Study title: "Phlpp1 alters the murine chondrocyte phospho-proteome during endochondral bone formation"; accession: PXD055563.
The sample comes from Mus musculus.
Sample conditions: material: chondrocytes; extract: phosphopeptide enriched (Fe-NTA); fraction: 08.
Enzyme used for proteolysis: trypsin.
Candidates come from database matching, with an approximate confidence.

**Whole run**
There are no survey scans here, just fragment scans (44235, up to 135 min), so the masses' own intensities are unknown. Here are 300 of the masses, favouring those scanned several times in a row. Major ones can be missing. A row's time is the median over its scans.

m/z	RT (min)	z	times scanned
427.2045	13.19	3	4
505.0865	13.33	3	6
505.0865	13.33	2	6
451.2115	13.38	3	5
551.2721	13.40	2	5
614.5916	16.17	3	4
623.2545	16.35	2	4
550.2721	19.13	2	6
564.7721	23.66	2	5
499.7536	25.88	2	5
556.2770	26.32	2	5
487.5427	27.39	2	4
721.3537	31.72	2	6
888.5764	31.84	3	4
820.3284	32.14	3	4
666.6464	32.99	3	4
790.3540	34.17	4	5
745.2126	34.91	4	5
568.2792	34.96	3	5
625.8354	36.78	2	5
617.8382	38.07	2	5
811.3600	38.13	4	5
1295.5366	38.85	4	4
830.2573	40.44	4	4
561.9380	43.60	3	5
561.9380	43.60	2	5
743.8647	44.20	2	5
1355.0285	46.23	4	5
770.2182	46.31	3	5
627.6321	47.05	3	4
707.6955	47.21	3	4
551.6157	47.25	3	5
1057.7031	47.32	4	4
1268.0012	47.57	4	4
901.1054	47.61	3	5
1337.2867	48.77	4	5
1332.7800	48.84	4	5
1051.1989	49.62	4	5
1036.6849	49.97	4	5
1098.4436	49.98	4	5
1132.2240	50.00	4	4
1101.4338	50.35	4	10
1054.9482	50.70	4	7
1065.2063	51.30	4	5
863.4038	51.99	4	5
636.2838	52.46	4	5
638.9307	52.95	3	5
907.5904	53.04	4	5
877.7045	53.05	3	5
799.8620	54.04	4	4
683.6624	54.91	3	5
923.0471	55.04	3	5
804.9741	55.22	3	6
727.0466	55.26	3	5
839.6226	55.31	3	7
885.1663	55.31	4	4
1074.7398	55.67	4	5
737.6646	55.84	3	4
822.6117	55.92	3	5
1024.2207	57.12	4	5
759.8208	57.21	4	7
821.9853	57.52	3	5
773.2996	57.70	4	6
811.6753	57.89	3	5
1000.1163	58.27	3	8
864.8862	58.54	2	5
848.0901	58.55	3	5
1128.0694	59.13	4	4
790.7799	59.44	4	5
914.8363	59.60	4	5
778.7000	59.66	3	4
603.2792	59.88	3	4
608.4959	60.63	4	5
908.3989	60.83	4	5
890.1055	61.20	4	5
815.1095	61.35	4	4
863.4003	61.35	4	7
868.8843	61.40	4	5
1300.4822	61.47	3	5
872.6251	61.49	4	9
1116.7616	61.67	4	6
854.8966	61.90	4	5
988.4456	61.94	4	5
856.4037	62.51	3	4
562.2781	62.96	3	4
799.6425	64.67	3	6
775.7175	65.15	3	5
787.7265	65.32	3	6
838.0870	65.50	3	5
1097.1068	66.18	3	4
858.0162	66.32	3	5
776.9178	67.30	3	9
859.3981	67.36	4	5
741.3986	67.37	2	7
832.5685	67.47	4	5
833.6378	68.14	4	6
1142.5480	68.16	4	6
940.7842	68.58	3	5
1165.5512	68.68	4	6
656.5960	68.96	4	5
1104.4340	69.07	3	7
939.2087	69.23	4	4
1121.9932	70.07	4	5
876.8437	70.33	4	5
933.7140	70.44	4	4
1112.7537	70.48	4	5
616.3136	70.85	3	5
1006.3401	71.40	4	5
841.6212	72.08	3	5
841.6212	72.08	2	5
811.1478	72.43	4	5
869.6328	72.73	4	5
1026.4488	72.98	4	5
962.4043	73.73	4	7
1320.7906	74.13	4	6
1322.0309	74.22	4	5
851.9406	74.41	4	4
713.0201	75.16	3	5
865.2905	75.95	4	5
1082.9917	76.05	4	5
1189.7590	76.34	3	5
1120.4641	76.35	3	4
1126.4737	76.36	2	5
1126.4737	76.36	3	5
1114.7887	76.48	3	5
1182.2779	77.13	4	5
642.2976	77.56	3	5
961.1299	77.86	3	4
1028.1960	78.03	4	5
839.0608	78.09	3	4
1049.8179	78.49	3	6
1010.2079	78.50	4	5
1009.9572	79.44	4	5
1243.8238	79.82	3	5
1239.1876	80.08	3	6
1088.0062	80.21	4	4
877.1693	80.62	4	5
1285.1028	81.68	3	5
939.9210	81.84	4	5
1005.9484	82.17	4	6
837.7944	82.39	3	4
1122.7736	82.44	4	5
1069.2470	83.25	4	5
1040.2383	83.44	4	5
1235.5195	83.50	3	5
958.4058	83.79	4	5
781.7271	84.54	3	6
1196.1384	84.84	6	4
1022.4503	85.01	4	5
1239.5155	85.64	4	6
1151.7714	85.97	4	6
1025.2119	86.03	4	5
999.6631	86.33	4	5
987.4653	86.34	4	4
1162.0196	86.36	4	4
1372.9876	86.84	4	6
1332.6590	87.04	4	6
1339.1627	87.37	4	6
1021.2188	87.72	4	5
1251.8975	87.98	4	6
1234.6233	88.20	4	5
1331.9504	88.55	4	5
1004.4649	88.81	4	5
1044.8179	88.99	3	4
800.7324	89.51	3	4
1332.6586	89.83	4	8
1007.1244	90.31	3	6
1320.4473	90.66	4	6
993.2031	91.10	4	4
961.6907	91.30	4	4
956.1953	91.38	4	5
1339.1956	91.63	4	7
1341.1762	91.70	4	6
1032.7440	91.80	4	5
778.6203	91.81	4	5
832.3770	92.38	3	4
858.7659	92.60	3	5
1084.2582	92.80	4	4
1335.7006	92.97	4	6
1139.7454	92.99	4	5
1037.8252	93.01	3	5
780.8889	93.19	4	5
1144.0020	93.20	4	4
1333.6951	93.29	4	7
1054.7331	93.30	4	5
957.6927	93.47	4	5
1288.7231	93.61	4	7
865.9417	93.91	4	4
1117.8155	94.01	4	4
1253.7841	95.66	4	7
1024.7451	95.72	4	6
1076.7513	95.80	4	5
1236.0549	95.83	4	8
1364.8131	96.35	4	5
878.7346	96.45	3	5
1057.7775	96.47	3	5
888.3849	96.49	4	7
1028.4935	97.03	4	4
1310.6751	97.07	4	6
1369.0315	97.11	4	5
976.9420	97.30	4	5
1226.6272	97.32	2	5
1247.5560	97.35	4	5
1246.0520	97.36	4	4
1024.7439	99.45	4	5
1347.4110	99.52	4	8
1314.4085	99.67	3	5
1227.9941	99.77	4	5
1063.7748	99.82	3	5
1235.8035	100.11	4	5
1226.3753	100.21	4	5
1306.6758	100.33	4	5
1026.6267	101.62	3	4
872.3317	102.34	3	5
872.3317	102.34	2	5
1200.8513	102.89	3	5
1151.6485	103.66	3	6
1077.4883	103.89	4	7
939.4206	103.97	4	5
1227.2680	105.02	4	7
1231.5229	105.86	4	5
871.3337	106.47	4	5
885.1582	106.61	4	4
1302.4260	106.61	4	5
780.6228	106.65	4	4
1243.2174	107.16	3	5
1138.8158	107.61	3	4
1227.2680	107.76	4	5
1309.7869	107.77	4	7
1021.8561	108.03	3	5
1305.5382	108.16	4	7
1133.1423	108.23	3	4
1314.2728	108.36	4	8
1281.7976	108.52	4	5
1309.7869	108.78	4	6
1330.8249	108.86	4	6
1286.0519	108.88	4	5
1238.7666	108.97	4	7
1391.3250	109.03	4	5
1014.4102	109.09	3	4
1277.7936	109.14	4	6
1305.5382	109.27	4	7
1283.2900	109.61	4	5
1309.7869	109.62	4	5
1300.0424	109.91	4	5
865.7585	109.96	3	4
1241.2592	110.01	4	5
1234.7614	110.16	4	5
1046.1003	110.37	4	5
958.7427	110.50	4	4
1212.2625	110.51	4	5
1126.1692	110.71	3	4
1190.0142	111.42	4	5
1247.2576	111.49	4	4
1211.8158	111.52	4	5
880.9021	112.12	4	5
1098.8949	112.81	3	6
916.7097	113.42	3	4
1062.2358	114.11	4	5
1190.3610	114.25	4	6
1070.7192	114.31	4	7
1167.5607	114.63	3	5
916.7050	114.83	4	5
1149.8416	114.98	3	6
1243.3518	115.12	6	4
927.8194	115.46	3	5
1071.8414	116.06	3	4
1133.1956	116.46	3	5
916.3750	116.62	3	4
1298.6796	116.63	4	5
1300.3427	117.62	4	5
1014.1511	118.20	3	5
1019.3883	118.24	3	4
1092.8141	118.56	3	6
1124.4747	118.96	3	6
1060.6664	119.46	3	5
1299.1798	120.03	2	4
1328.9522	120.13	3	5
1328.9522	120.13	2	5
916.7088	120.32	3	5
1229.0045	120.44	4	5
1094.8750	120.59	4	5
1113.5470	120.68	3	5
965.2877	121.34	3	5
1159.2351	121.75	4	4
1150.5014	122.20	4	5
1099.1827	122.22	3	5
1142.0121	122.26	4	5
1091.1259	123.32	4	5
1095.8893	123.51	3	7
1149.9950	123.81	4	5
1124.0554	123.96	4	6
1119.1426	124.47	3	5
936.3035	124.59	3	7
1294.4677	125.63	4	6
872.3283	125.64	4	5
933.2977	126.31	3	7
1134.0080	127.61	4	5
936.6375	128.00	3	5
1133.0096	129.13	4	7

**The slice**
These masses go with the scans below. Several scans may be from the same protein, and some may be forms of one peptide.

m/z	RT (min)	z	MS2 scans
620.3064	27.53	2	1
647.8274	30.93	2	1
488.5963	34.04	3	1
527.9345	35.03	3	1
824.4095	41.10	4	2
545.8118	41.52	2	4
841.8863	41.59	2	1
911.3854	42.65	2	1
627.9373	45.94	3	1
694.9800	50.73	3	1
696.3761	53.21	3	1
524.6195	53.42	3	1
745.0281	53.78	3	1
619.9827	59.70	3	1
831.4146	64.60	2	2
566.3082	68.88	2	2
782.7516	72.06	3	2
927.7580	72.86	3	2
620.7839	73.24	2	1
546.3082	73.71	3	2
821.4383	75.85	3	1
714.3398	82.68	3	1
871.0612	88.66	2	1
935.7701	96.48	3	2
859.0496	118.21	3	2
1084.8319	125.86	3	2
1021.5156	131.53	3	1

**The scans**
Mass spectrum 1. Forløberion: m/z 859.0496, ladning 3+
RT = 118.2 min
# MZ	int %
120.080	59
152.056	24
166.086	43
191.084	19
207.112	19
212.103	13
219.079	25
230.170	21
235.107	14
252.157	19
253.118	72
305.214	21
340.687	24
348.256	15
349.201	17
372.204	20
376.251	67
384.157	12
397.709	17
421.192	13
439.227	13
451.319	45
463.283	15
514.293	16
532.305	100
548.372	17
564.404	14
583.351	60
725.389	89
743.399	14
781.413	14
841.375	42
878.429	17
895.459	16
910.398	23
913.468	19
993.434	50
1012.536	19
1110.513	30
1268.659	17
Best match: [TMTpro]-ASS[Phospho]PNSTVSNNSTEGFGGIMSF
Match confidence: probable, 90%
Protein: MAP kinase-activating death domain protein (Madd, Q80U28)
Explained peaks: y1 (166.086), y2 (253.118), y3 (384.157), b1 (376.251), b2 (463.283), b5 (841.375), y2-H2O (235.107), b3-H3PO4 (532.305), b5-H3PO4 (743.399), b6-H2O (910.398), b8-H2O (1110.513), a1 (348.256), MS-CO internal (191.084), PN internal (212.103), MS internal (219.079), imm. F (120.080), whole tag (305.214)

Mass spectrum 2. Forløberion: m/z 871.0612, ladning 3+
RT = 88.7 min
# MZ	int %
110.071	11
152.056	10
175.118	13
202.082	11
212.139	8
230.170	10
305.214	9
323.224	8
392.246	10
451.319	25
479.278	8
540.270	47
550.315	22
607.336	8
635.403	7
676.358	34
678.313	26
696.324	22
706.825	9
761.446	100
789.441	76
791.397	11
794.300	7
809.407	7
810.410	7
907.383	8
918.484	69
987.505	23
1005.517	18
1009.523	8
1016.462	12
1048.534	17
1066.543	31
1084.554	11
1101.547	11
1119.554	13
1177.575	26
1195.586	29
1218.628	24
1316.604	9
Best match: [TMTpro]-SSAGS[Phospho]LESNVEGSIISS[Phospho]PHMR via the M+2 peak
Match confidence: probable, 90%
Other candidates: [TMTpro]-SSAGS[Phospho]LESNVEGSIIS[Phospho]SPHMR via the M+2 peak - unlikely, 5%
Protein: IQ motif and Sec7 domain 1 (Iqsec1, E9PUA3)
Explained peaks under the best match: y1 (175.118), y4 (540.270), y6 (794.300), y7 (907.383), b1 (392.246), b2 (479.278), b3 (550.315), b4 (607.336), b7 (1016.462), b10 (1316.604), y6-H3PO4 (696.324), y7-H3PO4 (809.407), y9-H3PO4 (1009.523), y10-H3PO4 (1066.543), y11-H3PO4 (1195.586), b5-H3PO4 (676.358), b6-H3PO4 (789.441), b7-H3PO4 (918.484), b8-H3PO4 (1005.517), b9-H3PO4 (1119.554), b10-H3PO4 (1218.628), SN internal (202.082), imm. H (110.071), whole tag (305.214), y7-H3PO4 isotope (810.410)

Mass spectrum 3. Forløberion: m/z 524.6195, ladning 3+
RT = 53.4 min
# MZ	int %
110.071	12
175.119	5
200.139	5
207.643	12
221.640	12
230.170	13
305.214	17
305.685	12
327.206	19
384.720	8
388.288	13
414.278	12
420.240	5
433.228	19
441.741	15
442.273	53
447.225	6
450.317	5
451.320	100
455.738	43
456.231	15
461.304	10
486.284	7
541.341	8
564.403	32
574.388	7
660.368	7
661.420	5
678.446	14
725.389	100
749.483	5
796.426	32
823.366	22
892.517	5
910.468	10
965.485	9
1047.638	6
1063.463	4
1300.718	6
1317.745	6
Best match: [TMTpro]-HVS[Phospho]DANIK[TMTpro]
Match confidence: confident, 99%
Protein: Gamma-tubulin complex component 6 (Tubgcp6, G5E8P0)
Explained peaks: y1 (451.320), y2 (564.403), y3 (678.446), y4 (749.483), b1 (442.273), b1++ (221.640), b2 (541.341), b4 (823.366), y3-NH3 (661.420), b3-H3PO4++ (305.685), b4-H3PO4 (725.389), b5-H3PO4 (796.426), b6-H3PO4 (910.468), b6-H3PO4++ (455.738), a1 (414.278), imm. H (110.071), whole tag (305.214)

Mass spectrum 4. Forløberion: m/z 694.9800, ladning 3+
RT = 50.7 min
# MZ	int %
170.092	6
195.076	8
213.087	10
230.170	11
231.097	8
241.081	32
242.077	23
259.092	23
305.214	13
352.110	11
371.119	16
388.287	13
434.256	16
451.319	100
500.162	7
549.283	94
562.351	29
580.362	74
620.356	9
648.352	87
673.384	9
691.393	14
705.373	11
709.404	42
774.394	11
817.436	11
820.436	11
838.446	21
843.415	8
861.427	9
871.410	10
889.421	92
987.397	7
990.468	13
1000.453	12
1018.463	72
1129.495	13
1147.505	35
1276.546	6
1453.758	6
Best match: [TMTpro]-EDVGS[Phospho]DEEEEEK[TMTpro]
Match confidence: confident, 99%
Protein: Heat shock protein HSP 90-alpha (Hsp90aa1, P07901)
Explained peaks: y1 (451.319), y2 (580.362), y3 (709.404), y4 (838.446), b1 (434.256), b2 (549.283), b3 (648.352), b4 (705.373), b6 (987.397), y2-H2O (562.351), y3-H2O (691.393), y4-H2O (820.436), b5-H3PO4 (774.394), b6-H3PO4 (889.421), b7-H3PO4 (1018.463), b8-H3PO4 (1147.505), b9-H3PO4 (1276.546), a3 (620.356), EE-CO internal (231.097), EE-H2O internal (241.081), EE internal (259.092), whole tag (305.214)

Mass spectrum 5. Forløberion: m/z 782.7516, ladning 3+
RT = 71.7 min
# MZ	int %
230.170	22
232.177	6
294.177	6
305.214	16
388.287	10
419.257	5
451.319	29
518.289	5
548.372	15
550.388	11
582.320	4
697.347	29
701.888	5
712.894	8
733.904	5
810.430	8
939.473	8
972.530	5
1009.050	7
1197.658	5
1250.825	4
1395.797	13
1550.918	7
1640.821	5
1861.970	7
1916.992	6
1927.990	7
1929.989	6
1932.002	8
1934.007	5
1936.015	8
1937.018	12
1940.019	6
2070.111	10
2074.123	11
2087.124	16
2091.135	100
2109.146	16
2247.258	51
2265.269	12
Best match: [TMTpro]-GGYDLES[Phospho]EEK[TMTpro]VK[TMTpro]
Match confidence: confident, 99%
Protein: Proheparin-binding EGF-like growth factor (Hbegf, Q06186)
Explained peaks: y1 (451.319), y2 (550.388), y10 (1927.990), b2 (419.257), b3 (582.320), b4 (697.347), b5 (810.430), b6 (939.473), whole tag (305.214)

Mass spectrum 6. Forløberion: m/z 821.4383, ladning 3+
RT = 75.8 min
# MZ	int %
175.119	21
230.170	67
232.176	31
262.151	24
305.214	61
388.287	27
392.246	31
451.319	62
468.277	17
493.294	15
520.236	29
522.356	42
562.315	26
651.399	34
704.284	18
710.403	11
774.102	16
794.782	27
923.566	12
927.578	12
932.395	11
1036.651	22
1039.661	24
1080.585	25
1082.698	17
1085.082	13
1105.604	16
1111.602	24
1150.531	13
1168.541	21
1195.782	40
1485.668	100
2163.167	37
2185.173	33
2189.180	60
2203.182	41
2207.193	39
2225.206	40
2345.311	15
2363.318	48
Best match: [TMTpro]-STS[Phospho]FTENDLK[TMTpro]EAK[TMTpro]
Match confidence: likely, 80%
Other candidates: [TMTpro]-STSFT[Phospho]ENDLK[TMTpro]EAK[TMTpro] - unlikely, 15%
Protein: Synaptopodin (Synpo, E9Q3E2)
Explained peaks under the best match: y1 (451.319), y2 (522.356), y3 (651.399), b1 (392.246), b2 (493.294), b3-H3PO4 (562.315), b8-H3PO4 (1168.541), whole tag (305.214)

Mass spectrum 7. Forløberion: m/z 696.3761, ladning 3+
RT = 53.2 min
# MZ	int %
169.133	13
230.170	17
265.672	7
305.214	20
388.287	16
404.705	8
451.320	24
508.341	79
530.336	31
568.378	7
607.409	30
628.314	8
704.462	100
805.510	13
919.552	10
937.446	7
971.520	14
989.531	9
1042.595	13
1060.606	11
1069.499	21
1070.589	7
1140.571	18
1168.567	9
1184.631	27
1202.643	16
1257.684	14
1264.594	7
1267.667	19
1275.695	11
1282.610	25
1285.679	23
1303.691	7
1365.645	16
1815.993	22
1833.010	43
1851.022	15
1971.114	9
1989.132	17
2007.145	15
Best match: [TMTpro]-RS[Phospho]PTENVNTPVGK[TMTpro]
Match confidence: confident, 99%
Protein: MAP kinase-activating death domain protein (Madd, Q80U28)
Explained peaks: y1 (451.320), y2 (508.341), y3 (607.409), y4 (704.462), y5 (805.510), y6 (919.552), b2 (628.314), b6 (1069.499), b7 (1168.567), b8 (1282.610), b2-H3PO4 (530.336), b2-H3PO4++ (265.672), b4-H2O++ (404.705), b5-H2O (937.446), b6-H3PO4 (971.520), b7-H3PO4 (1070.589), b8-H3PO4 (1184.631), b8-H2O (1264.594), b9-H3PO4 (1285.679), b9-H2O (1365.645), a7 (1140.571), whole tag (305.214)

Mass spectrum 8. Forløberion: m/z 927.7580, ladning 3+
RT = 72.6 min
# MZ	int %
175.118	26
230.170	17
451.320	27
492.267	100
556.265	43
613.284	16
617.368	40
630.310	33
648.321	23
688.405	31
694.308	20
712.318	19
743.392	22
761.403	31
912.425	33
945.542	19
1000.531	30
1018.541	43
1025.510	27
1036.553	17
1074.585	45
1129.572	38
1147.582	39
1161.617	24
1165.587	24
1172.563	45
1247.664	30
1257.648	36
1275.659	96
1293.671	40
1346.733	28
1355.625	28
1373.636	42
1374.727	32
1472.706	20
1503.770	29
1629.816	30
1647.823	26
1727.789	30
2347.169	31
Best match: [TMTpro]-RSS[Phospho]AGSLESNVEGSIISS[Phospho]PHM[Oxidation]R
Match confidence: possible, 50%
Other candidates: [TMTpro]-RS[Phospho]SAGSLESNVEGSIISS[Phospho]PHM[Oxidation]R - unlikely, 30%; [TMTpro]-RSS[Phospho]AGSLESNVEGSIIS[Phospho]SPHM[Oxidation]R - unlikely, 5%
Protein: IQ motif and Sec7 domain 1 (Iqsec1, E9PUA3)
Explained peaks under the best match: y1 (175.118), y4 (556.265), b8 (1172.563), b10 (1373.636), b11 (1472.706), y4-CH4SO (492.267), y6-H3PO4 (712.318), b3-H3PO4 (617.368), b4-H3PO4 (688.405), b6-H2O (912.425), b7-H3PO4 (945.542), b7-H2O (1025.510), b8-H3PO4 (1074.585), b9-H3PO4 (1161.617), b10-H3PO4 (1275.659), b10-H2O (1355.625), b11-H3PO4 (1374.727), b12-H3PO4 (1503.770), b14-H3PO4 (1647.823), b14-H2O (1727.789)

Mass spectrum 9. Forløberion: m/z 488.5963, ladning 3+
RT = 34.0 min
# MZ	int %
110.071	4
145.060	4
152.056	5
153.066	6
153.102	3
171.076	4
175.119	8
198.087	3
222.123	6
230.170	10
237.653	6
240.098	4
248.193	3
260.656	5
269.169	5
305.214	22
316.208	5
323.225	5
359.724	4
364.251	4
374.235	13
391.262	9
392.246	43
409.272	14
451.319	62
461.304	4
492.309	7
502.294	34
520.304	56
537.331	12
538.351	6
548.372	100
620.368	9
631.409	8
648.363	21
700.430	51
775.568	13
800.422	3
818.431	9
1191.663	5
Best match: [TMTpro]-SQQST[Phospho]PK[TMTpro]
Match confidence: probable, 95%
Protein: Bromodomain adjacent to zinc finger domain protein 1A (Baz1a, O88379)
Explained peaks: y1 (451.319), y2 (548.372), b1 (392.246), b2 (520.304), b3 (648.363), y3-H3PO4 (631.409), y3-H3PO4++ (316.208), y4-H3PO4++ (359.724), b2-H2O (502.294), b5-H3PO4 (818.431), a1 (364.251), a2 (492.309), a3 (620.368), whole tag (305.214)

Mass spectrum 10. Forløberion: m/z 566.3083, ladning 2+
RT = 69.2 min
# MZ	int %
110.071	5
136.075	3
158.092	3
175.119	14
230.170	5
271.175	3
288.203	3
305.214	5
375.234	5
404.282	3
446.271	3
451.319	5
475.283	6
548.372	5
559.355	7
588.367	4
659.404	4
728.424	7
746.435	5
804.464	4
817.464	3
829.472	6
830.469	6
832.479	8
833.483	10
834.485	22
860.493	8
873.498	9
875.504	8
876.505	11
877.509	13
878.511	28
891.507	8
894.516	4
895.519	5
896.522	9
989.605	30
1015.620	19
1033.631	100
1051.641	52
Best match: [TMTpro]-TS[Phospho]LASLR
Match confidence: possible, 50%
Other candidates: [TMTpro]-T[Phospho]SLASLR - unlikely, 30%; [TMTpro]-TS[Phospho]IASLR - unlikely, 5%
Protein: Junctophilin-1 (Jph1, Q9ET80) (or a close relative)
Explained peaks under the best match: y1 (175.119), y2 (288.203), y3 (375.234), y4 (446.271), y5 (559.355), y1-NH3 (158.092), y2-NH3 (271.175), b2-H3PO4 (475.283), b3-H3PO4 (588.367), b4-H3PO4 (659.404), b5-H3PO4 (746.435), whole tag (305.214)

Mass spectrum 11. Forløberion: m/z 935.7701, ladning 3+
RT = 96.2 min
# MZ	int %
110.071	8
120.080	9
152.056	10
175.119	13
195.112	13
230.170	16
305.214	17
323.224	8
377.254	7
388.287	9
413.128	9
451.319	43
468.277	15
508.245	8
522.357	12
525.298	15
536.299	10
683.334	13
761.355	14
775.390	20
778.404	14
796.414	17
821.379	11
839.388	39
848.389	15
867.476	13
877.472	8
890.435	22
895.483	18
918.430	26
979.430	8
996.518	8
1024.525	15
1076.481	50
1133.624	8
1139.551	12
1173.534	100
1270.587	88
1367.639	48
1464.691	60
Best match: [TMTpro]-GSSM[Oxidation]SS[Phospho]PPPLPPPPPMSPSWSER
Match confidence: likely, 70%
Other candidates: [TMTpro]-GSSM[Oxidation]S[Phospho]SPPPLPPPPPMSPSWSER - unlikely, 25%
Protein: Synaptopodin (Synpo, E9Q3E2)
Explained peaks under the best match: y1 (175.119), y6 (761.355), y7 (848.389), y8 (979.430), y9 (1076.481), y10 (1173.534), y11 (1270.587), y12 (1367.639), y13 (1464.691), b3 (536.299), b4 (683.334), b6-H3PO4 (839.388), PP internal (195.112), whole tag (305.214)

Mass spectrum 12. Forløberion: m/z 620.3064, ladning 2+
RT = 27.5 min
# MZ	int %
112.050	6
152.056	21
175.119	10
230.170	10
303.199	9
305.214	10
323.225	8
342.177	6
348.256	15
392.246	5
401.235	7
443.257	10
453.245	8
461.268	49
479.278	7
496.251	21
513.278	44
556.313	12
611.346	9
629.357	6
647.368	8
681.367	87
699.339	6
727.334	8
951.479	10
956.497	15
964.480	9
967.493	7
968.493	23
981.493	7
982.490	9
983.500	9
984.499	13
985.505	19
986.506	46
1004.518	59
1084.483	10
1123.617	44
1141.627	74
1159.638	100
Best match: [TMTpro]-SS[Phospho]PAPGPSR
Match confidence: likely, 65%
Protein: Histone H3-like centromeric protein A (Cenpa, O35216), if the peptide is right
Explained peaks: y1 (175.119), y5 (513.278), y7 (681.367), b1 (392.246), b4 (727.334), y3-NH3 (342.177), y5-NH3 (496.251), b2-H3PO4 (461.268), b4-H3PO4 (629.357), a4 (699.339), whole tag (305.214)

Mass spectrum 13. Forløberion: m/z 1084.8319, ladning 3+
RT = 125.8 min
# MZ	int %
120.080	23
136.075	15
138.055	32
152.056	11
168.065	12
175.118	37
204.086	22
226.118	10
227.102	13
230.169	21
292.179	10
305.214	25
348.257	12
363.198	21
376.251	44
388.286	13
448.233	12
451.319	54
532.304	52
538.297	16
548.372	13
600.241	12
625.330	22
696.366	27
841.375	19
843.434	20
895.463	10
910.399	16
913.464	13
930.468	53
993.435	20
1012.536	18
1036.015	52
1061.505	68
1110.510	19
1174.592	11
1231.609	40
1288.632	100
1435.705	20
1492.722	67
Compared with scan 1, this peptide measures about 677.35 Da heavier. Recurring here: scan 1's b1 and b5. Shifted by that mass: scan 1's y1 to 843.434 (y7 here), y2 to 930.468 (y8 here), y3 to 1061.505 (y9 here).
Best match: [TMTpro]-ASS[Phospho]PNSTVSNNSTEGFGGIMSFASSLYR
Match confidence: probable, 90%
Other candidates: [TMTpro]-AS[Phospho]SPNSTVSNNSTEGFGGIMSFASSLYR - unlikely, 10%
Protein: MAP kinase-activating death domain protein (Madd, Q80U28)
Explained peaks under the best match: y1 (175.118), y4 (538.297), y5 (625.330), y6 (696.366), y7 (843.434), y8 (930.468), y9 (1061.505), y10 (1174.592), y11 (1231.609), y12 (1288.632), y13 (1435.705), y14 (1492.722), b1 (376.251), b5 (841.375), b3-H3PO4 (532.304), b6-H2O (910.399), b8-H2O (1110.510), a1 (348.257), imm. F (120.080), imm. Y (136.075), whole tag (305.214)

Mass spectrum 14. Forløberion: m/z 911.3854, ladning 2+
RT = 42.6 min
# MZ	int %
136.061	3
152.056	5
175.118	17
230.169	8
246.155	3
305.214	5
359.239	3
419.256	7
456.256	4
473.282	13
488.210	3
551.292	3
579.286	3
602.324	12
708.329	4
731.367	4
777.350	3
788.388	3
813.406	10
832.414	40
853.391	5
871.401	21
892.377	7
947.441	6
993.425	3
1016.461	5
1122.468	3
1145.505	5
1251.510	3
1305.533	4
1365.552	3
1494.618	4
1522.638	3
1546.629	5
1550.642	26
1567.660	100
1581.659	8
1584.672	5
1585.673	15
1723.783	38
Best match: [TMTpro]-NC[Carbamidomethyl]ES[Phospho]DTEENIAR
Match confidence: confident, 99%
Protein: Death-associated protein kinase 2 (Dapk2, Q8VDF3)
Explained peaks: y1 (175.118), y2 (246.155), y3 (359.239), y4 (473.282), y5 (602.324), y6 (731.367), y7 (832.414), y8 (947.441), b1 (419.256), b2 (579.286), b3 (708.329), y4-NH3 (456.256), y9-H3PO4 (1016.461), y10-H3PO4 (1145.505), y11-H3PO4 (1305.533), b4-H3PO4 (777.350), b5-H3PO4 (892.377), b6-H3PO4 (993.425), b7-H3PO4 (1122.468), b8-H3PO4 (1251.510), b9-H3PO4 (1365.552), a2 (551.292), whole tag (305.214)

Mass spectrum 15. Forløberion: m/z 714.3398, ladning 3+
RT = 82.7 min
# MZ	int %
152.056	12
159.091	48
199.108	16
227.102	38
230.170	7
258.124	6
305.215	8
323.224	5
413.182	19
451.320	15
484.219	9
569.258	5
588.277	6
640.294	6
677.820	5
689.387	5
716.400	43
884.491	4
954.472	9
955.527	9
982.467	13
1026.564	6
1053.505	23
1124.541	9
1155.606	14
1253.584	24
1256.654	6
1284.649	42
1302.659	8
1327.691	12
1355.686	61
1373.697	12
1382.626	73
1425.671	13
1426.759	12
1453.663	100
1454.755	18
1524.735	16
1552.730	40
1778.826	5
Best match: [TMTpro]-DRAS[Phospho]PAAAEEAVPEWAS
Match confidence: probable, 90%
Protein: Synaptopodin (Synpo, E9Q3E2)
Explained peaks: b6 (982.467), b7 (1053.505), b8 (1124.541), b9 (1253.584), b10 (1382.626), b11 (1453.663), b12 (1552.730), b14 (1778.826), b4-H3PO4 (716.400), b6-H3PO4 (884.491), b7-H3PO4 (955.527), b8-H3PO4 (1026.564), b9-H3PO4 (1155.606), b10-H3PO4 (1284.649), b11-H3PO4 (1355.686), b12-H3PO4 (1454.755), a6 (954.472), a11 (1425.671), a12 (1524.735), PE-CO internal (199.108), PE internal (227.102), WA internal (258.124), PEW internal (413.182), PEWA internal (484.219), PAAAEE internal (569.258), imm. W (159.091), whole tag (305.215)

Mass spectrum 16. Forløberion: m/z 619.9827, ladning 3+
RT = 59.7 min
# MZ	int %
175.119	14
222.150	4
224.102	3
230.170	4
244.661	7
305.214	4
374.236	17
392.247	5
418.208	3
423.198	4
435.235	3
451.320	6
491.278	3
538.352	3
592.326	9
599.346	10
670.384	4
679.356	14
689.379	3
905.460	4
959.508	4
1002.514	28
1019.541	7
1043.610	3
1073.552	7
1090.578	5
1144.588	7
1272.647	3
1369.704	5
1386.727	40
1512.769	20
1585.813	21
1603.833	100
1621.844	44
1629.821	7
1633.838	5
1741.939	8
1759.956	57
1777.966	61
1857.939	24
Best match: [TMTpro]-S[Phospho]PQAAPSRPFPYR
Match confidence: confident, 99%
Protein: Synaptopodin (Synpo, E9Q3E2)
Explained peaks: y1 (175.119), y3 (435.235), y5 (679.356), y8 (1019.541), y9 (1090.578), y12 (1386.727), y3-NH3 (418.208), y7-NH3 (905.460), y8-NH3 (1002.514), y9-NH3 (1073.552), y10-NH3 (1144.588), y11-NH3 (1272.647), y12-NH3 (1369.704), b3-H3PO4 (599.346), b4-H3PO4 (670.384), p (1857.939), whole tag (305.214)

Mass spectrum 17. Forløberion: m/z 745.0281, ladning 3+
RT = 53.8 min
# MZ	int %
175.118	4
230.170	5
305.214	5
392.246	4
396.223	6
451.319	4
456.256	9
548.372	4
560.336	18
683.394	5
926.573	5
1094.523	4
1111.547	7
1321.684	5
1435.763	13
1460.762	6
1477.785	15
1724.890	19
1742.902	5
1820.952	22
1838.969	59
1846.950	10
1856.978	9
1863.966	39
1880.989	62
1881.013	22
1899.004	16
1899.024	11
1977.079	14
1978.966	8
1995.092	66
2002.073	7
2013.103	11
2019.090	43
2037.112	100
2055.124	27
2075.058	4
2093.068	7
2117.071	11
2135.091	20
Best match: [TMTpro]-SVS[Phospho]PLRS[Phospho]ETEARPPSR
Match confidence: possible, 55%
Other candidates: [TMTpro]-SVS[Phospho]PLRSET[Phospho]EARPPSR - unlikely, 30%
Protein: Synaptopodin (Synpo, E9Q3E2)
Explained peaks under the best match: y1 (175.118), y4 (456.256), y6 (683.394), b1 (392.246), y10-H3PO4 (1111.547), y13-H3PO4 (1477.785), b3-H3PO4 (560.336), b6-H3PO4 (926.573), whole tag (305.214)

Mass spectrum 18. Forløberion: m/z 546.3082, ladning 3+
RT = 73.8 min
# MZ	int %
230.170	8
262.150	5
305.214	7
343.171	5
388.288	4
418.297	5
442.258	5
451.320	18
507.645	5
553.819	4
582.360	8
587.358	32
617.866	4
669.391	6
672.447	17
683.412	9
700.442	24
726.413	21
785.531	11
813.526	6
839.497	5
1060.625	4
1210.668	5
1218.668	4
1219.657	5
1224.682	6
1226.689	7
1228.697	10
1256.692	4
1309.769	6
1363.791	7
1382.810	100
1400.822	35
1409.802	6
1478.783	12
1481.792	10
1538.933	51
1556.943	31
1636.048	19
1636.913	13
Best match: [TMTpro]-RGS[Phospho]LLGSMK[TMTpro]
Match confidence: confident, 99%
Protein: Junctophilin-1 (Jph1, Q9ET80)
Explained peaks: y1 (451.320), y2 (582.360), y3 (669.391), y4 (726.413), y5 (839.497), b3++ (343.171), b3-H3PO4 (587.358), b4-H3PO4 (700.442), b5-H3PO4 (813.526), p (1636.913), whole tag (305.214)

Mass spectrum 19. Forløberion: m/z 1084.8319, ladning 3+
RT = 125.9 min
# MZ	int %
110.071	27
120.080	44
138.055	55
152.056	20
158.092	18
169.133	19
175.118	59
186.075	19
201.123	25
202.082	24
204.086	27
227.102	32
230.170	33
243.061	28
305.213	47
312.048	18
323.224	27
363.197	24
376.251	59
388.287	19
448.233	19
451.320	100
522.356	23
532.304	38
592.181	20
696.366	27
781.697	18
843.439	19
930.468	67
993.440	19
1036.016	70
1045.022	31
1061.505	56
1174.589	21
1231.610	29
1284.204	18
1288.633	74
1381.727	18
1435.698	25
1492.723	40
The same precursor as scan 13 and at about the same time. Shared peaks include that scan's y7, y8, y9, y10, y11, y12, y13 and y14.
Best match: [TMTpro]-ASS[Phospho]PNSTVSNNSTEGFGGIMSFASSLYR
Match confidence: likely, 65%
Other candidates: [TMTpro]-ASSPNS[Phospho]TVSNNSTEGFGGIMSFASSLYR - unlikely, 10%; [TMTpro]-AS[Phospho]SPNSTVSNNSTEGFGGIMSFASSLYR - unlikely, 5%
Protein: MAP kinase-activating death domain protein (Madd, Q80U28)
Explained peaks under the best match: y1 (175.118), y6 (696.366), y7 (843.439), y8 (930.468), y9 (1061.505), y10 (1174.589), y11 (1231.610), y12 (1288.633), y13 (1435.698), y14 (1492.723), b1 (376.251), y1-NH3 (158.092), b3-H3PO4 (532.304), TV internal (201.123), NS internal (202.082), imm. F (120.080), whole tag (305.213)

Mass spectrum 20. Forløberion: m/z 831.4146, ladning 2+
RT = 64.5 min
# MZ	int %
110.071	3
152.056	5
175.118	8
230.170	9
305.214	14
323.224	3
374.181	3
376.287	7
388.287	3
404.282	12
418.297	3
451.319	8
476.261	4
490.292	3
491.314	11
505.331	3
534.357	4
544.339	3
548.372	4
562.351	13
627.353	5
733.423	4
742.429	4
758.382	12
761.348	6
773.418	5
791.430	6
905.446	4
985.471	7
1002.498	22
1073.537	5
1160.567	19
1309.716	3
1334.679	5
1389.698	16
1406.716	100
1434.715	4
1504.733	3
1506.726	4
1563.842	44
Best match: [TMTpro]-VSAPPSAAS[Phospho]TFSR
Match confidence: unlikely, 30%
Other candidates: [TMTpro]-VSAPPS[Phospho]AASTFSR - unlikely, 25%; [TMTpro]-VSAPPSAASTFS[Phospho]R - unlikely, 20%; [TMTpro]-VSAPPSAAST[Phospho]FSR - unlikely, 10%
Protein: Synaptopodin (Synpo, E9Q3E2)
Explained peaks under the best match: y1 (175.118), b1 (404.282), b2 (491.314), b3 (562.351), y9-H3PO4 (905.446), y10-H3PO4 (1002.498), y11-H3PO4 (1073.537), y12-H3PO4 (1160.567), b3-H2O (544.339), a1 (376.287), a3 (534.357), whole tag (305.214)

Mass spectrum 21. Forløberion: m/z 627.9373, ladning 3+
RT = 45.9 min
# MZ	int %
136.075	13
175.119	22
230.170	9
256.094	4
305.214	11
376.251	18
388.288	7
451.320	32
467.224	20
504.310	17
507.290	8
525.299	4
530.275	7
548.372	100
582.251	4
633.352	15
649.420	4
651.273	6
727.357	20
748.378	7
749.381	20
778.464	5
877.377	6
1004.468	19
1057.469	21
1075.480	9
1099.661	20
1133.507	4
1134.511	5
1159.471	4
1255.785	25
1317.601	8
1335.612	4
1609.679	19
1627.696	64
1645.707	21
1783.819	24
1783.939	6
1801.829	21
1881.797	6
Best match: [TMTpro]-GYSDYSRS[Phospho]DYER
Match confidence: likely, 80%
Other candidates: [TMTpro]-GYSDYS[Phospho]RSDYER - unlikely, 20%
Protein: Pre-mRNA-splicing factor CWC22 homolog (Cwc22, Q8C5N3)
Explained peaks under the best match: y1 (175.119), y3 (467.224), y4 (582.251), b2 (525.299), b4 (727.357), y5-H3PO4 (651.273), y8-H3PO4 (1057.469), b2-H2O (507.290), b9-H3PO4 (1317.601), p (1881.797), imm. Y (136.075), whole tag (305.214)

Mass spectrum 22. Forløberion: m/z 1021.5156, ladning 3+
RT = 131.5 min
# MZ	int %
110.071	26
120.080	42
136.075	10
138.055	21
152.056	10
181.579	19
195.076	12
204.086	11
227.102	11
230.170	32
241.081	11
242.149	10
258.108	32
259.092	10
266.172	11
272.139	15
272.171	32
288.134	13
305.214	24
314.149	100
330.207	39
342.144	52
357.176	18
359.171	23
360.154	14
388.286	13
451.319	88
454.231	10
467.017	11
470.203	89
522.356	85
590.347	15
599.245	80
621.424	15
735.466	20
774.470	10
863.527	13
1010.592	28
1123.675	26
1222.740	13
Best match: [Acetyl]-TSFQEVQLQTS[Phospho]NFAHVIFQNVAK[TMTpro]
Match confidence: unlikely, 30%
Other candidates: [Acetyl]-TS[Phospho]FQEVQLQTSNFAHVIFQNVAK[TMTpro] - unlikely, 30%; [Acetyl]-TSFQEVQLQT[Phospho]SNFAHVIFQNVAK[TMTpro] - unlikely, 15%; [Acetyl]-T[Phospho]SFQEVQLQTSNFAHVIFQNVAK[TMTpro] - unlikely, 10%
Protein: Tax1-binding protein 1 homolog (Tax1bp1, Q3UKC1)
Explained peaks under the best match: y1 (451.319), y2 (522.356), y3 (621.424), y4 (735.466), y5 (863.527), y6 (1010.592), y7 (1123.675), y8 (1222.740), b3-H2O (360.154), QEV internal (357.176), imm. H (110.071), imm. F (120.080), whole tag (305.214)

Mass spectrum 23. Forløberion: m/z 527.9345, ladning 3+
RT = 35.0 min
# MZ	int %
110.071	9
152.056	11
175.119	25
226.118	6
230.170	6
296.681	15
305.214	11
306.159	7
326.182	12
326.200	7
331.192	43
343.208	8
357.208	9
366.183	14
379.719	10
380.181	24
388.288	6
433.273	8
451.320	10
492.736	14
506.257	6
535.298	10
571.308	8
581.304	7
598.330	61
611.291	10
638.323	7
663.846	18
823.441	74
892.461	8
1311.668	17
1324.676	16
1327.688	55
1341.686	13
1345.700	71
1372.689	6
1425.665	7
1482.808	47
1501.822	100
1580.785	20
Best match: [TMTpro]-MRS[Phospho]PQPASPAR
Match confidence: confident, 99%
Protein: Synaptopodin (Synpo, E9Q3E2)
Explained peaks: y1 (175.119), y3 (343.208), y6 (598.330), y8 (823.441), b2++ (296.681), b3++ (380.181), b5++ (492.736), y3-NH3 (326.182), y6-NH3 (581.304), y9-H3PO4 (892.461), b3-H3PO4++ (331.192), b4-H3PO4++ (379.719), b8-H3PO4++ (571.308), b8-H2O++ (611.291), whole tag (305.214)

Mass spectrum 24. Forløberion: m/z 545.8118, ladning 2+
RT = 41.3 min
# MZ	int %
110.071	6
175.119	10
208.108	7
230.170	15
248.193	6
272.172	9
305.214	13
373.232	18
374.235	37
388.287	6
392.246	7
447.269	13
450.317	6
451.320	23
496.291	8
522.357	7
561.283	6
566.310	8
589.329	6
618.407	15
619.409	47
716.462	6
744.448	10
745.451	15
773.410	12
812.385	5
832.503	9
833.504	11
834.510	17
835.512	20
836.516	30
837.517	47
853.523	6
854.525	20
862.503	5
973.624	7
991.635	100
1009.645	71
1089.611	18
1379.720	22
Best match: no reliable match

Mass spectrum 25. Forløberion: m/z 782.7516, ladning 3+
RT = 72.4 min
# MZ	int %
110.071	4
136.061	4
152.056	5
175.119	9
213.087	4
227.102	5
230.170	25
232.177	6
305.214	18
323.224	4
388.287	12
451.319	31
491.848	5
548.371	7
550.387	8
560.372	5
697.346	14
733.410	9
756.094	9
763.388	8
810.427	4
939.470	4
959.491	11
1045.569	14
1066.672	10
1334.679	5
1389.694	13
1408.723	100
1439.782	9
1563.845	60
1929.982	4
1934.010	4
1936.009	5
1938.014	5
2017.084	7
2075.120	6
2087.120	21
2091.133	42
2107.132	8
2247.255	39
Same precursor as scan 5. Recurring here: scan 5's b4, b5, b6, y1 and y2.
Best match: [TMTpro]-GGYDLES[Phospho]EEK[TMTpro]VK[TMTpro]
Match confidence: probable, 90%
Protein: Proheparin-binding EGF-like growth factor (Hbegf, Q06186)
Explained peaks: y1 (451.319), y2 (550.387), y3++ (491.848), b4 (697.346), b5 (810.427), b6 (939.470), whole tag (305.214)

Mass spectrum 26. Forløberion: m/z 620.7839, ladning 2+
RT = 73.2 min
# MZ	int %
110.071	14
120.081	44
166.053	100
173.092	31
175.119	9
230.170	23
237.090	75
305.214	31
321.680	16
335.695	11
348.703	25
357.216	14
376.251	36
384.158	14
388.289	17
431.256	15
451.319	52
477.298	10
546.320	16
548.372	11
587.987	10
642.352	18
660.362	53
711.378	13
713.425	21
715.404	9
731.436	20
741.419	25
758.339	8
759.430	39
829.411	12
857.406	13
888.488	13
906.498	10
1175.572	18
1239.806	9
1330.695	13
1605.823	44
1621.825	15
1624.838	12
Best match: [TMTpro]-ATS[Phospho]NVFAM[Oxidation]
Match confidence: confident, 99%
Protein: Myosin regulatory light chain 12B (Myl12b, Q3THE2) (or a close relative)
Explained peaks: y1 (166.053), y2 (237.090), y3 (384.158), b1 (376.251), b2 (477.298), b4 (758.339), b5 (857.406), y2-CH4SO (173.092), b3-H3PO4 (546.320), b4-H3PO4 (660.362), b5-H3PO4 (759.430), b6-H3PO4 (906.498), a5 (829.411), imm. F (120.081), whole tag (305.214)

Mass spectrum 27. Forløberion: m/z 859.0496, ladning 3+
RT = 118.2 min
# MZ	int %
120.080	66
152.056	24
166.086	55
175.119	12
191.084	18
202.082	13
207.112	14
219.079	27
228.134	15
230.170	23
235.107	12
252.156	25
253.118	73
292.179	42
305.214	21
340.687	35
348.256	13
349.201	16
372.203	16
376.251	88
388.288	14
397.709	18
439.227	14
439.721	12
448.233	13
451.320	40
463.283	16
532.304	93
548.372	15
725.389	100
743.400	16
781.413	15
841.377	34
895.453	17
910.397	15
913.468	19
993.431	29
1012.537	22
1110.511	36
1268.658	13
Same precursor as scan 1 and at about the same time. Recurring here: scan 1's b1, b2, b5, y1 and y2.
Best match: [TMTpro]-ASS[Phospho]PNSTVSNNSTEGFGGIMSF
Match confidence: probable, 90%
Protein: MAP kinase-activating death domain protein (Madd, Q80U28)
Explained peaks: y1 (166.086), y2 (253.118), b1 (376.251), b2 (463.283), b5 (841.377), y2-H2O (235.107), b3-H3PO4 (532.304), b5-H3PO4 (743.400), b6-H2O (910.397), b8-H2O (1110.511), a1 (348.256), MS-CO internal (191.084), NS internal (202.082), MS internal (219.079), GGI internal (228.134), imm. F (120.080), whole tag (305.214)

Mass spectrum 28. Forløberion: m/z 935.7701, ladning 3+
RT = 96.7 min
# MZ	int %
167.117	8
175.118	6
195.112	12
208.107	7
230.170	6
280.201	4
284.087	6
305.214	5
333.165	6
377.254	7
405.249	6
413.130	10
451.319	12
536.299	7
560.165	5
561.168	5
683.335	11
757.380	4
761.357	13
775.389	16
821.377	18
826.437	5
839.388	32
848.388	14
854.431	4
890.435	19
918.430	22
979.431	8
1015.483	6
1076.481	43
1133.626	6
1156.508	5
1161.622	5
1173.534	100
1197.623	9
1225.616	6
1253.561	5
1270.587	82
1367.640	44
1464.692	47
Best match: [TMTpro]-GSSM[Oxidation]SS[Phospho]PPPLPPPPPMSPSWSER
Match confidence: likely, 70%
Other candidates: [TMTpro]-GSSM[Oxidation]S[Phospho]SPPPLPPPPPMSPSWSER - unlikely, 25%
Protein: Synaptopodin (Synpo, E9Q3E2)
Explained peaks under the best match: y1 (175.118), y6 (761.357), y7 (848.388), y8 (979.431), y9 (1076.481), y10 (1173.534), y11 (1270.587), y12 (1367.640), y13 (1464.692), b3 (536.299), b4 (683.335), y10-NH3 (1156.508), y11-NH3 (1253.561), b6-H3PO4 (839.388), PP-CO internal (167.117), PP internal (195.112), PPPL internal (405.249), whole tag (305.214)

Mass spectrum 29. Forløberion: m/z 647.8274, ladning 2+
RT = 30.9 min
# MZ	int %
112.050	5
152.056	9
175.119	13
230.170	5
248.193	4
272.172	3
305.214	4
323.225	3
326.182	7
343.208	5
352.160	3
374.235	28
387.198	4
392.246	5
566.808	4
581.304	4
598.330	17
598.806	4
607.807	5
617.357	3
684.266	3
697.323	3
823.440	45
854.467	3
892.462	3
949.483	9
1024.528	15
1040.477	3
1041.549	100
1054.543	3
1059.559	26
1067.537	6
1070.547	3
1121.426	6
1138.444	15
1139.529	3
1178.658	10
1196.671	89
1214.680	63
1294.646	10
Compared with scan 23, this peptide measures about 287.14 Da lighter. Shared peaks include that scan's y1, y3, y6 and y8.
Best match: [TMTpro]-S[Phospho]PQPASPAR
Match confidence: confident, 99%
Protein: Synaptopodin (Synpo, E9Q3E2)
Explained peaks: y1 (175.119), y3 (343.208), y6 (598.330), y8 (823.440), b3 (697.323), y3-NH3 (326.182), y6-NH3 (581.304), b6-H3PO4 (854.467), p (1294.646), whole tag (305.214)

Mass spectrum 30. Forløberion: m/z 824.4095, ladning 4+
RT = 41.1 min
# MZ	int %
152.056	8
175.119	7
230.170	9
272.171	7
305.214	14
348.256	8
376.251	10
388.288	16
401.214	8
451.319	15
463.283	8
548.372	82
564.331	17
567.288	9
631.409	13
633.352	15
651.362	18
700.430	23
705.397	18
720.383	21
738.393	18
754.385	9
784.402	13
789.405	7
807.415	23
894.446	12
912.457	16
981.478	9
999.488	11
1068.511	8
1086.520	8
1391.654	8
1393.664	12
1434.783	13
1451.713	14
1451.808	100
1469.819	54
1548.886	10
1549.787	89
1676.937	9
Best match: [TMTpro]-ASTSSSSSSSSNQQTEK[TMTpro]EGST[Phospho]PK[TMTpro]
Match confidence: probable, 90%
Protein: Ubiquitin-conjugating enzyme E2 E1 (Ube2e1, P52482)
Explained peaks: y1 (451.319), y2 (548.372), y7 (1434.783), b1 (376.251), b2 (463.283), b3 (564.331), b4 (651.362), b5 (738.393), b7 (912.457), b8 (999.488), b9 (1086.520), y3-H3PO4 (631.409), b4-H2O (633.352), b5-H2O (720.383), b6-H2O (807.415), b7-H2O (894.446), b8-H2O (981.478), b9-H2O (1068.511), a1 (348.256), whole tag (305.214)

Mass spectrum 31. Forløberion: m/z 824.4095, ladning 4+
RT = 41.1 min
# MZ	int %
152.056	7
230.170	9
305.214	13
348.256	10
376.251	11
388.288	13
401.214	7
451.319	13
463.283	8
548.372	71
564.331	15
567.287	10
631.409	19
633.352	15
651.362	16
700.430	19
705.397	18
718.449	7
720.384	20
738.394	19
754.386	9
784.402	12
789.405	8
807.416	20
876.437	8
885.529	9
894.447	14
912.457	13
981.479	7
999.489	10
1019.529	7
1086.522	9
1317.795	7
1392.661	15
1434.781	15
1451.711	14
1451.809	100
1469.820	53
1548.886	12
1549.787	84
Same precursor as scan 30 and at about the same time. The peaks in common include scan 30's b4, b5, b7, b8, b9, y1, y2 and y7.
Best match: [TMTpro]-ASTSSSSSSSSNQQTEK[TMTpro]EGST[Phospho]PK[TMTpro]
Match confidence: probable, 90%
Protein: Ubiquitin-conjugating enzyme E2 E1 (Ube2e1, P52482)
Explained peaks: y1 (451.319), y2 (548.372), y7 (1434.781), b1 (376.251), b2 (463.283), b3 (564.331), b4 (651.362), b5 (738.394), b7 (912.457), b8 (999.489), b9 (1086.522), y3-H3PO4 (631.409), b4-H2O (633.352), b5-H2O (720.384), b6-H2O (807.416), b7-H2O (894.447), b8-H2O (981.479), a1 (348.256), whole tag (305.214)

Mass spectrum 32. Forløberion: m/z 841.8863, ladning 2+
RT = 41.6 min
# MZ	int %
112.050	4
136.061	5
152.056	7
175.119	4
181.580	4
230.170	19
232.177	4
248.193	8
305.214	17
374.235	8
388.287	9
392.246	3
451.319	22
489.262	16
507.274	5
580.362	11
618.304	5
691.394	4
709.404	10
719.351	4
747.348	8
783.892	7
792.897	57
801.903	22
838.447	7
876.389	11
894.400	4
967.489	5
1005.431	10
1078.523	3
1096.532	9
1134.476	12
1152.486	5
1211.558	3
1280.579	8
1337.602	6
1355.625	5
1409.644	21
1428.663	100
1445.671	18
Relative to scan 4, the neutral mass is about 400.16 Da lighter. Shared peaks include scan 4's y1, y2, y3 and y4.
Best match: [TMTpro]-S[Phospho]DEEEEEK[TMTpro]
Match confidence: confident, 99%
Protein: Heat shock protein HSP 90-alpha (Hsp90aa1, P07901) (or a close relative)
Explained peaks: y1 (451.319), y2 (580.362), y3 (709.404), y4 (838.447), y5 (967.489), y6 (1096.532), y7 (1211.558), y3-H2O (691.394), y6-H2O (1078.523), b2-H3PO4 (489.262), b3-H3PO4 (618.304), b4-H3PO4 (747.348), b5-H3PO4 (876.389), b6-H3PO4 (1005.431), b7-H3PO4 (1134.476), p-H3PO4++ (792.897), whole tag (305.214)

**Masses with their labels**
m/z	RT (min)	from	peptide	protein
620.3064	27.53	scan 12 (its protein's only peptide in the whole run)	[TMTpro]-SS[Phospho]PAPGPSR (uncertain)	Cenpa, if the peptide is right (rests on one peptide)
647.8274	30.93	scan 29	[TMTpro]-S[Phospho]PQPASPAR	Synpo
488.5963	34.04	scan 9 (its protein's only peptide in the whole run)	[TMTpro]-SQQST[Phospho]PK[TMTpro]	Baz1a (rests on one peptide)
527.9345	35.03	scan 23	[TMTpro]-MRS[Phospho]PQPASPAR	Synpo
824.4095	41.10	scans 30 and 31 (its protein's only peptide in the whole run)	[TMTpro]-ASTSSSSSSSSNQQTEK[TMTpro]EGST[Phospho]PK[TMTpro]	Ube2e1 (rests on one peptide)
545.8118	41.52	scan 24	unknown	-
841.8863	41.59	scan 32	[TMTpro]-S[Phospho]DEEEEEK[TMTpro]	Hsp90aa1 (or a close relative)
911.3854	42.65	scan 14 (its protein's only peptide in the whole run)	[TMTpro]-NC[Carbamidomethyl]ES[Phospho]DTEENIAR	Dapk2 (rests on one peptide)
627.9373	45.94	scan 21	[TMTpro]-GYSDYSRS[Phospho]DYER (site uncertain)	Cwc22
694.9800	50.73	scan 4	[TMTpro]-EDVGS[Phospho]DEEEEEK[TMTpro]	Hsp90aa1
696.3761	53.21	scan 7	[TMTpro]-RS[Phospho]PTENVNTPVGK[TMTpro]	Madd
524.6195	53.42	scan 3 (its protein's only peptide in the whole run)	[TMTpro]-HVS[Phospho]DANIK[TMTpro]	Tubgcp6 (rests on one peptide)
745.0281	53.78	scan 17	[TMTpro]-SVS[Phospho]PLRS[Phospho]ETEARPPSR (site uncertain)	Synpo
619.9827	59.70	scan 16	[TMTpro]-S[Phospho]PQAAPSRPFPYR	Synpo
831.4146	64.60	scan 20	[TMTpro]-VSAPPSAAS[Phospho]TFSR (site uncertain)	Synpo
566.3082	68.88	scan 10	[TMTpro]-TS[Phospho]LASLR (site uncertain)	Jph1 (or a close relative)
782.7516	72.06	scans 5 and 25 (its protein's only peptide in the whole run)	[TMTpro]-GGYDLES[Phospho]EEK[TMTpro]VK[TMTpro]	Hbegf (rests on one peptide)
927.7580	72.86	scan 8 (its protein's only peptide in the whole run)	[TMTpro]-RSS[Phospho]AGSLESNVEGSIISS[Phospho]PHM[Oxidation]R (site uncertain)	Iqsec1 (rests on one peptide)
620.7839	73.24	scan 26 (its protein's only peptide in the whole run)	[TMTpro]-ATS[Phospho]NVFAM[Oxidation]	Myl12b (or a close relative) (rests on one peptide)
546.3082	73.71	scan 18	[TMTpro]-RGS[Phospho]LLGSMK[TMTpro]	Jph1
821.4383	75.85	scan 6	[TMTpro]-STS[Phospho]FTENDLK[TMTpro]EAK[TMTpro] (site uncertain)	Synpo
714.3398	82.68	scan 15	[TMTpro]-DRAS[Phospho]PAAAEEAVPEWAS	Synpo
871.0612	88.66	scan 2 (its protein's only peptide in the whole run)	[TMTpro]-SSAGS[Phospho]LESNVEGSIISS[Phospho]PHMR via the M+2 peak (site uncertain)	Iqsec1 (rests on one peptide)
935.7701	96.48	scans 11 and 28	[TMTpro]-GSSM[Oxidation]SS[Phospho]PPPLPPPPPMSPSWSER (site uncertain)	Synpo
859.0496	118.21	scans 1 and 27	[TMTpro]-ASS[Phospho]PNSTVSNNSTEGFGGIMSF	Madd
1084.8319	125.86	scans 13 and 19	[TMTpro]-ASS[Phospho]PNSTVSNNSTEGFGGIMSFASSLYR (site uncertain)	Madd
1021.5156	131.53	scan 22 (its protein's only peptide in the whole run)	[Acetyl]-TSFQEVQLQTS[Phospho]NFAHVIFQNVAK[TMTpro] (site uncertain)	Tax1bp1 (rests on one peptide)

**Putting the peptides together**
- Scans 1, 7, 13, 19 and 27: 3 peptides of MAP kinase-activating death domain protein (Madd, Q80U28). These scans cover residues 827-854 and 1057-1069 of its 1577 residues.
- Scans 2 and 8: 2 peptides of IQ motif and Sec7 domain 1 (Iqsec1, E9PUA3). These scans cover residues 922-943 of its 1099 residues.
- Scans 4 and 32: 2 peptides of Heat shock protein HSP 90-alpha (Hsp90aa1, P07901). These scans cover residues 259-270 of its 733 residues. 1 of the peptides could also come from a close relative.
- Scans 6, 11, 15, 16, 17, 20, 23, 28 and 29: 8 peptides of Synaptopodin (Synpo, E9Q3E2). These scans cover residues 132-144, 392-404, 669-685, 917-955, 1000-1010 and 1037-1049 of its 1100 residues.
- Scans 10 and 18: 2 peptides of Junctophilin-1 (Jph1, Q9ET80). These scans cover residues 161-167 and 214-222 of its 660 residues. 1 of the peptides could also come from a close relative.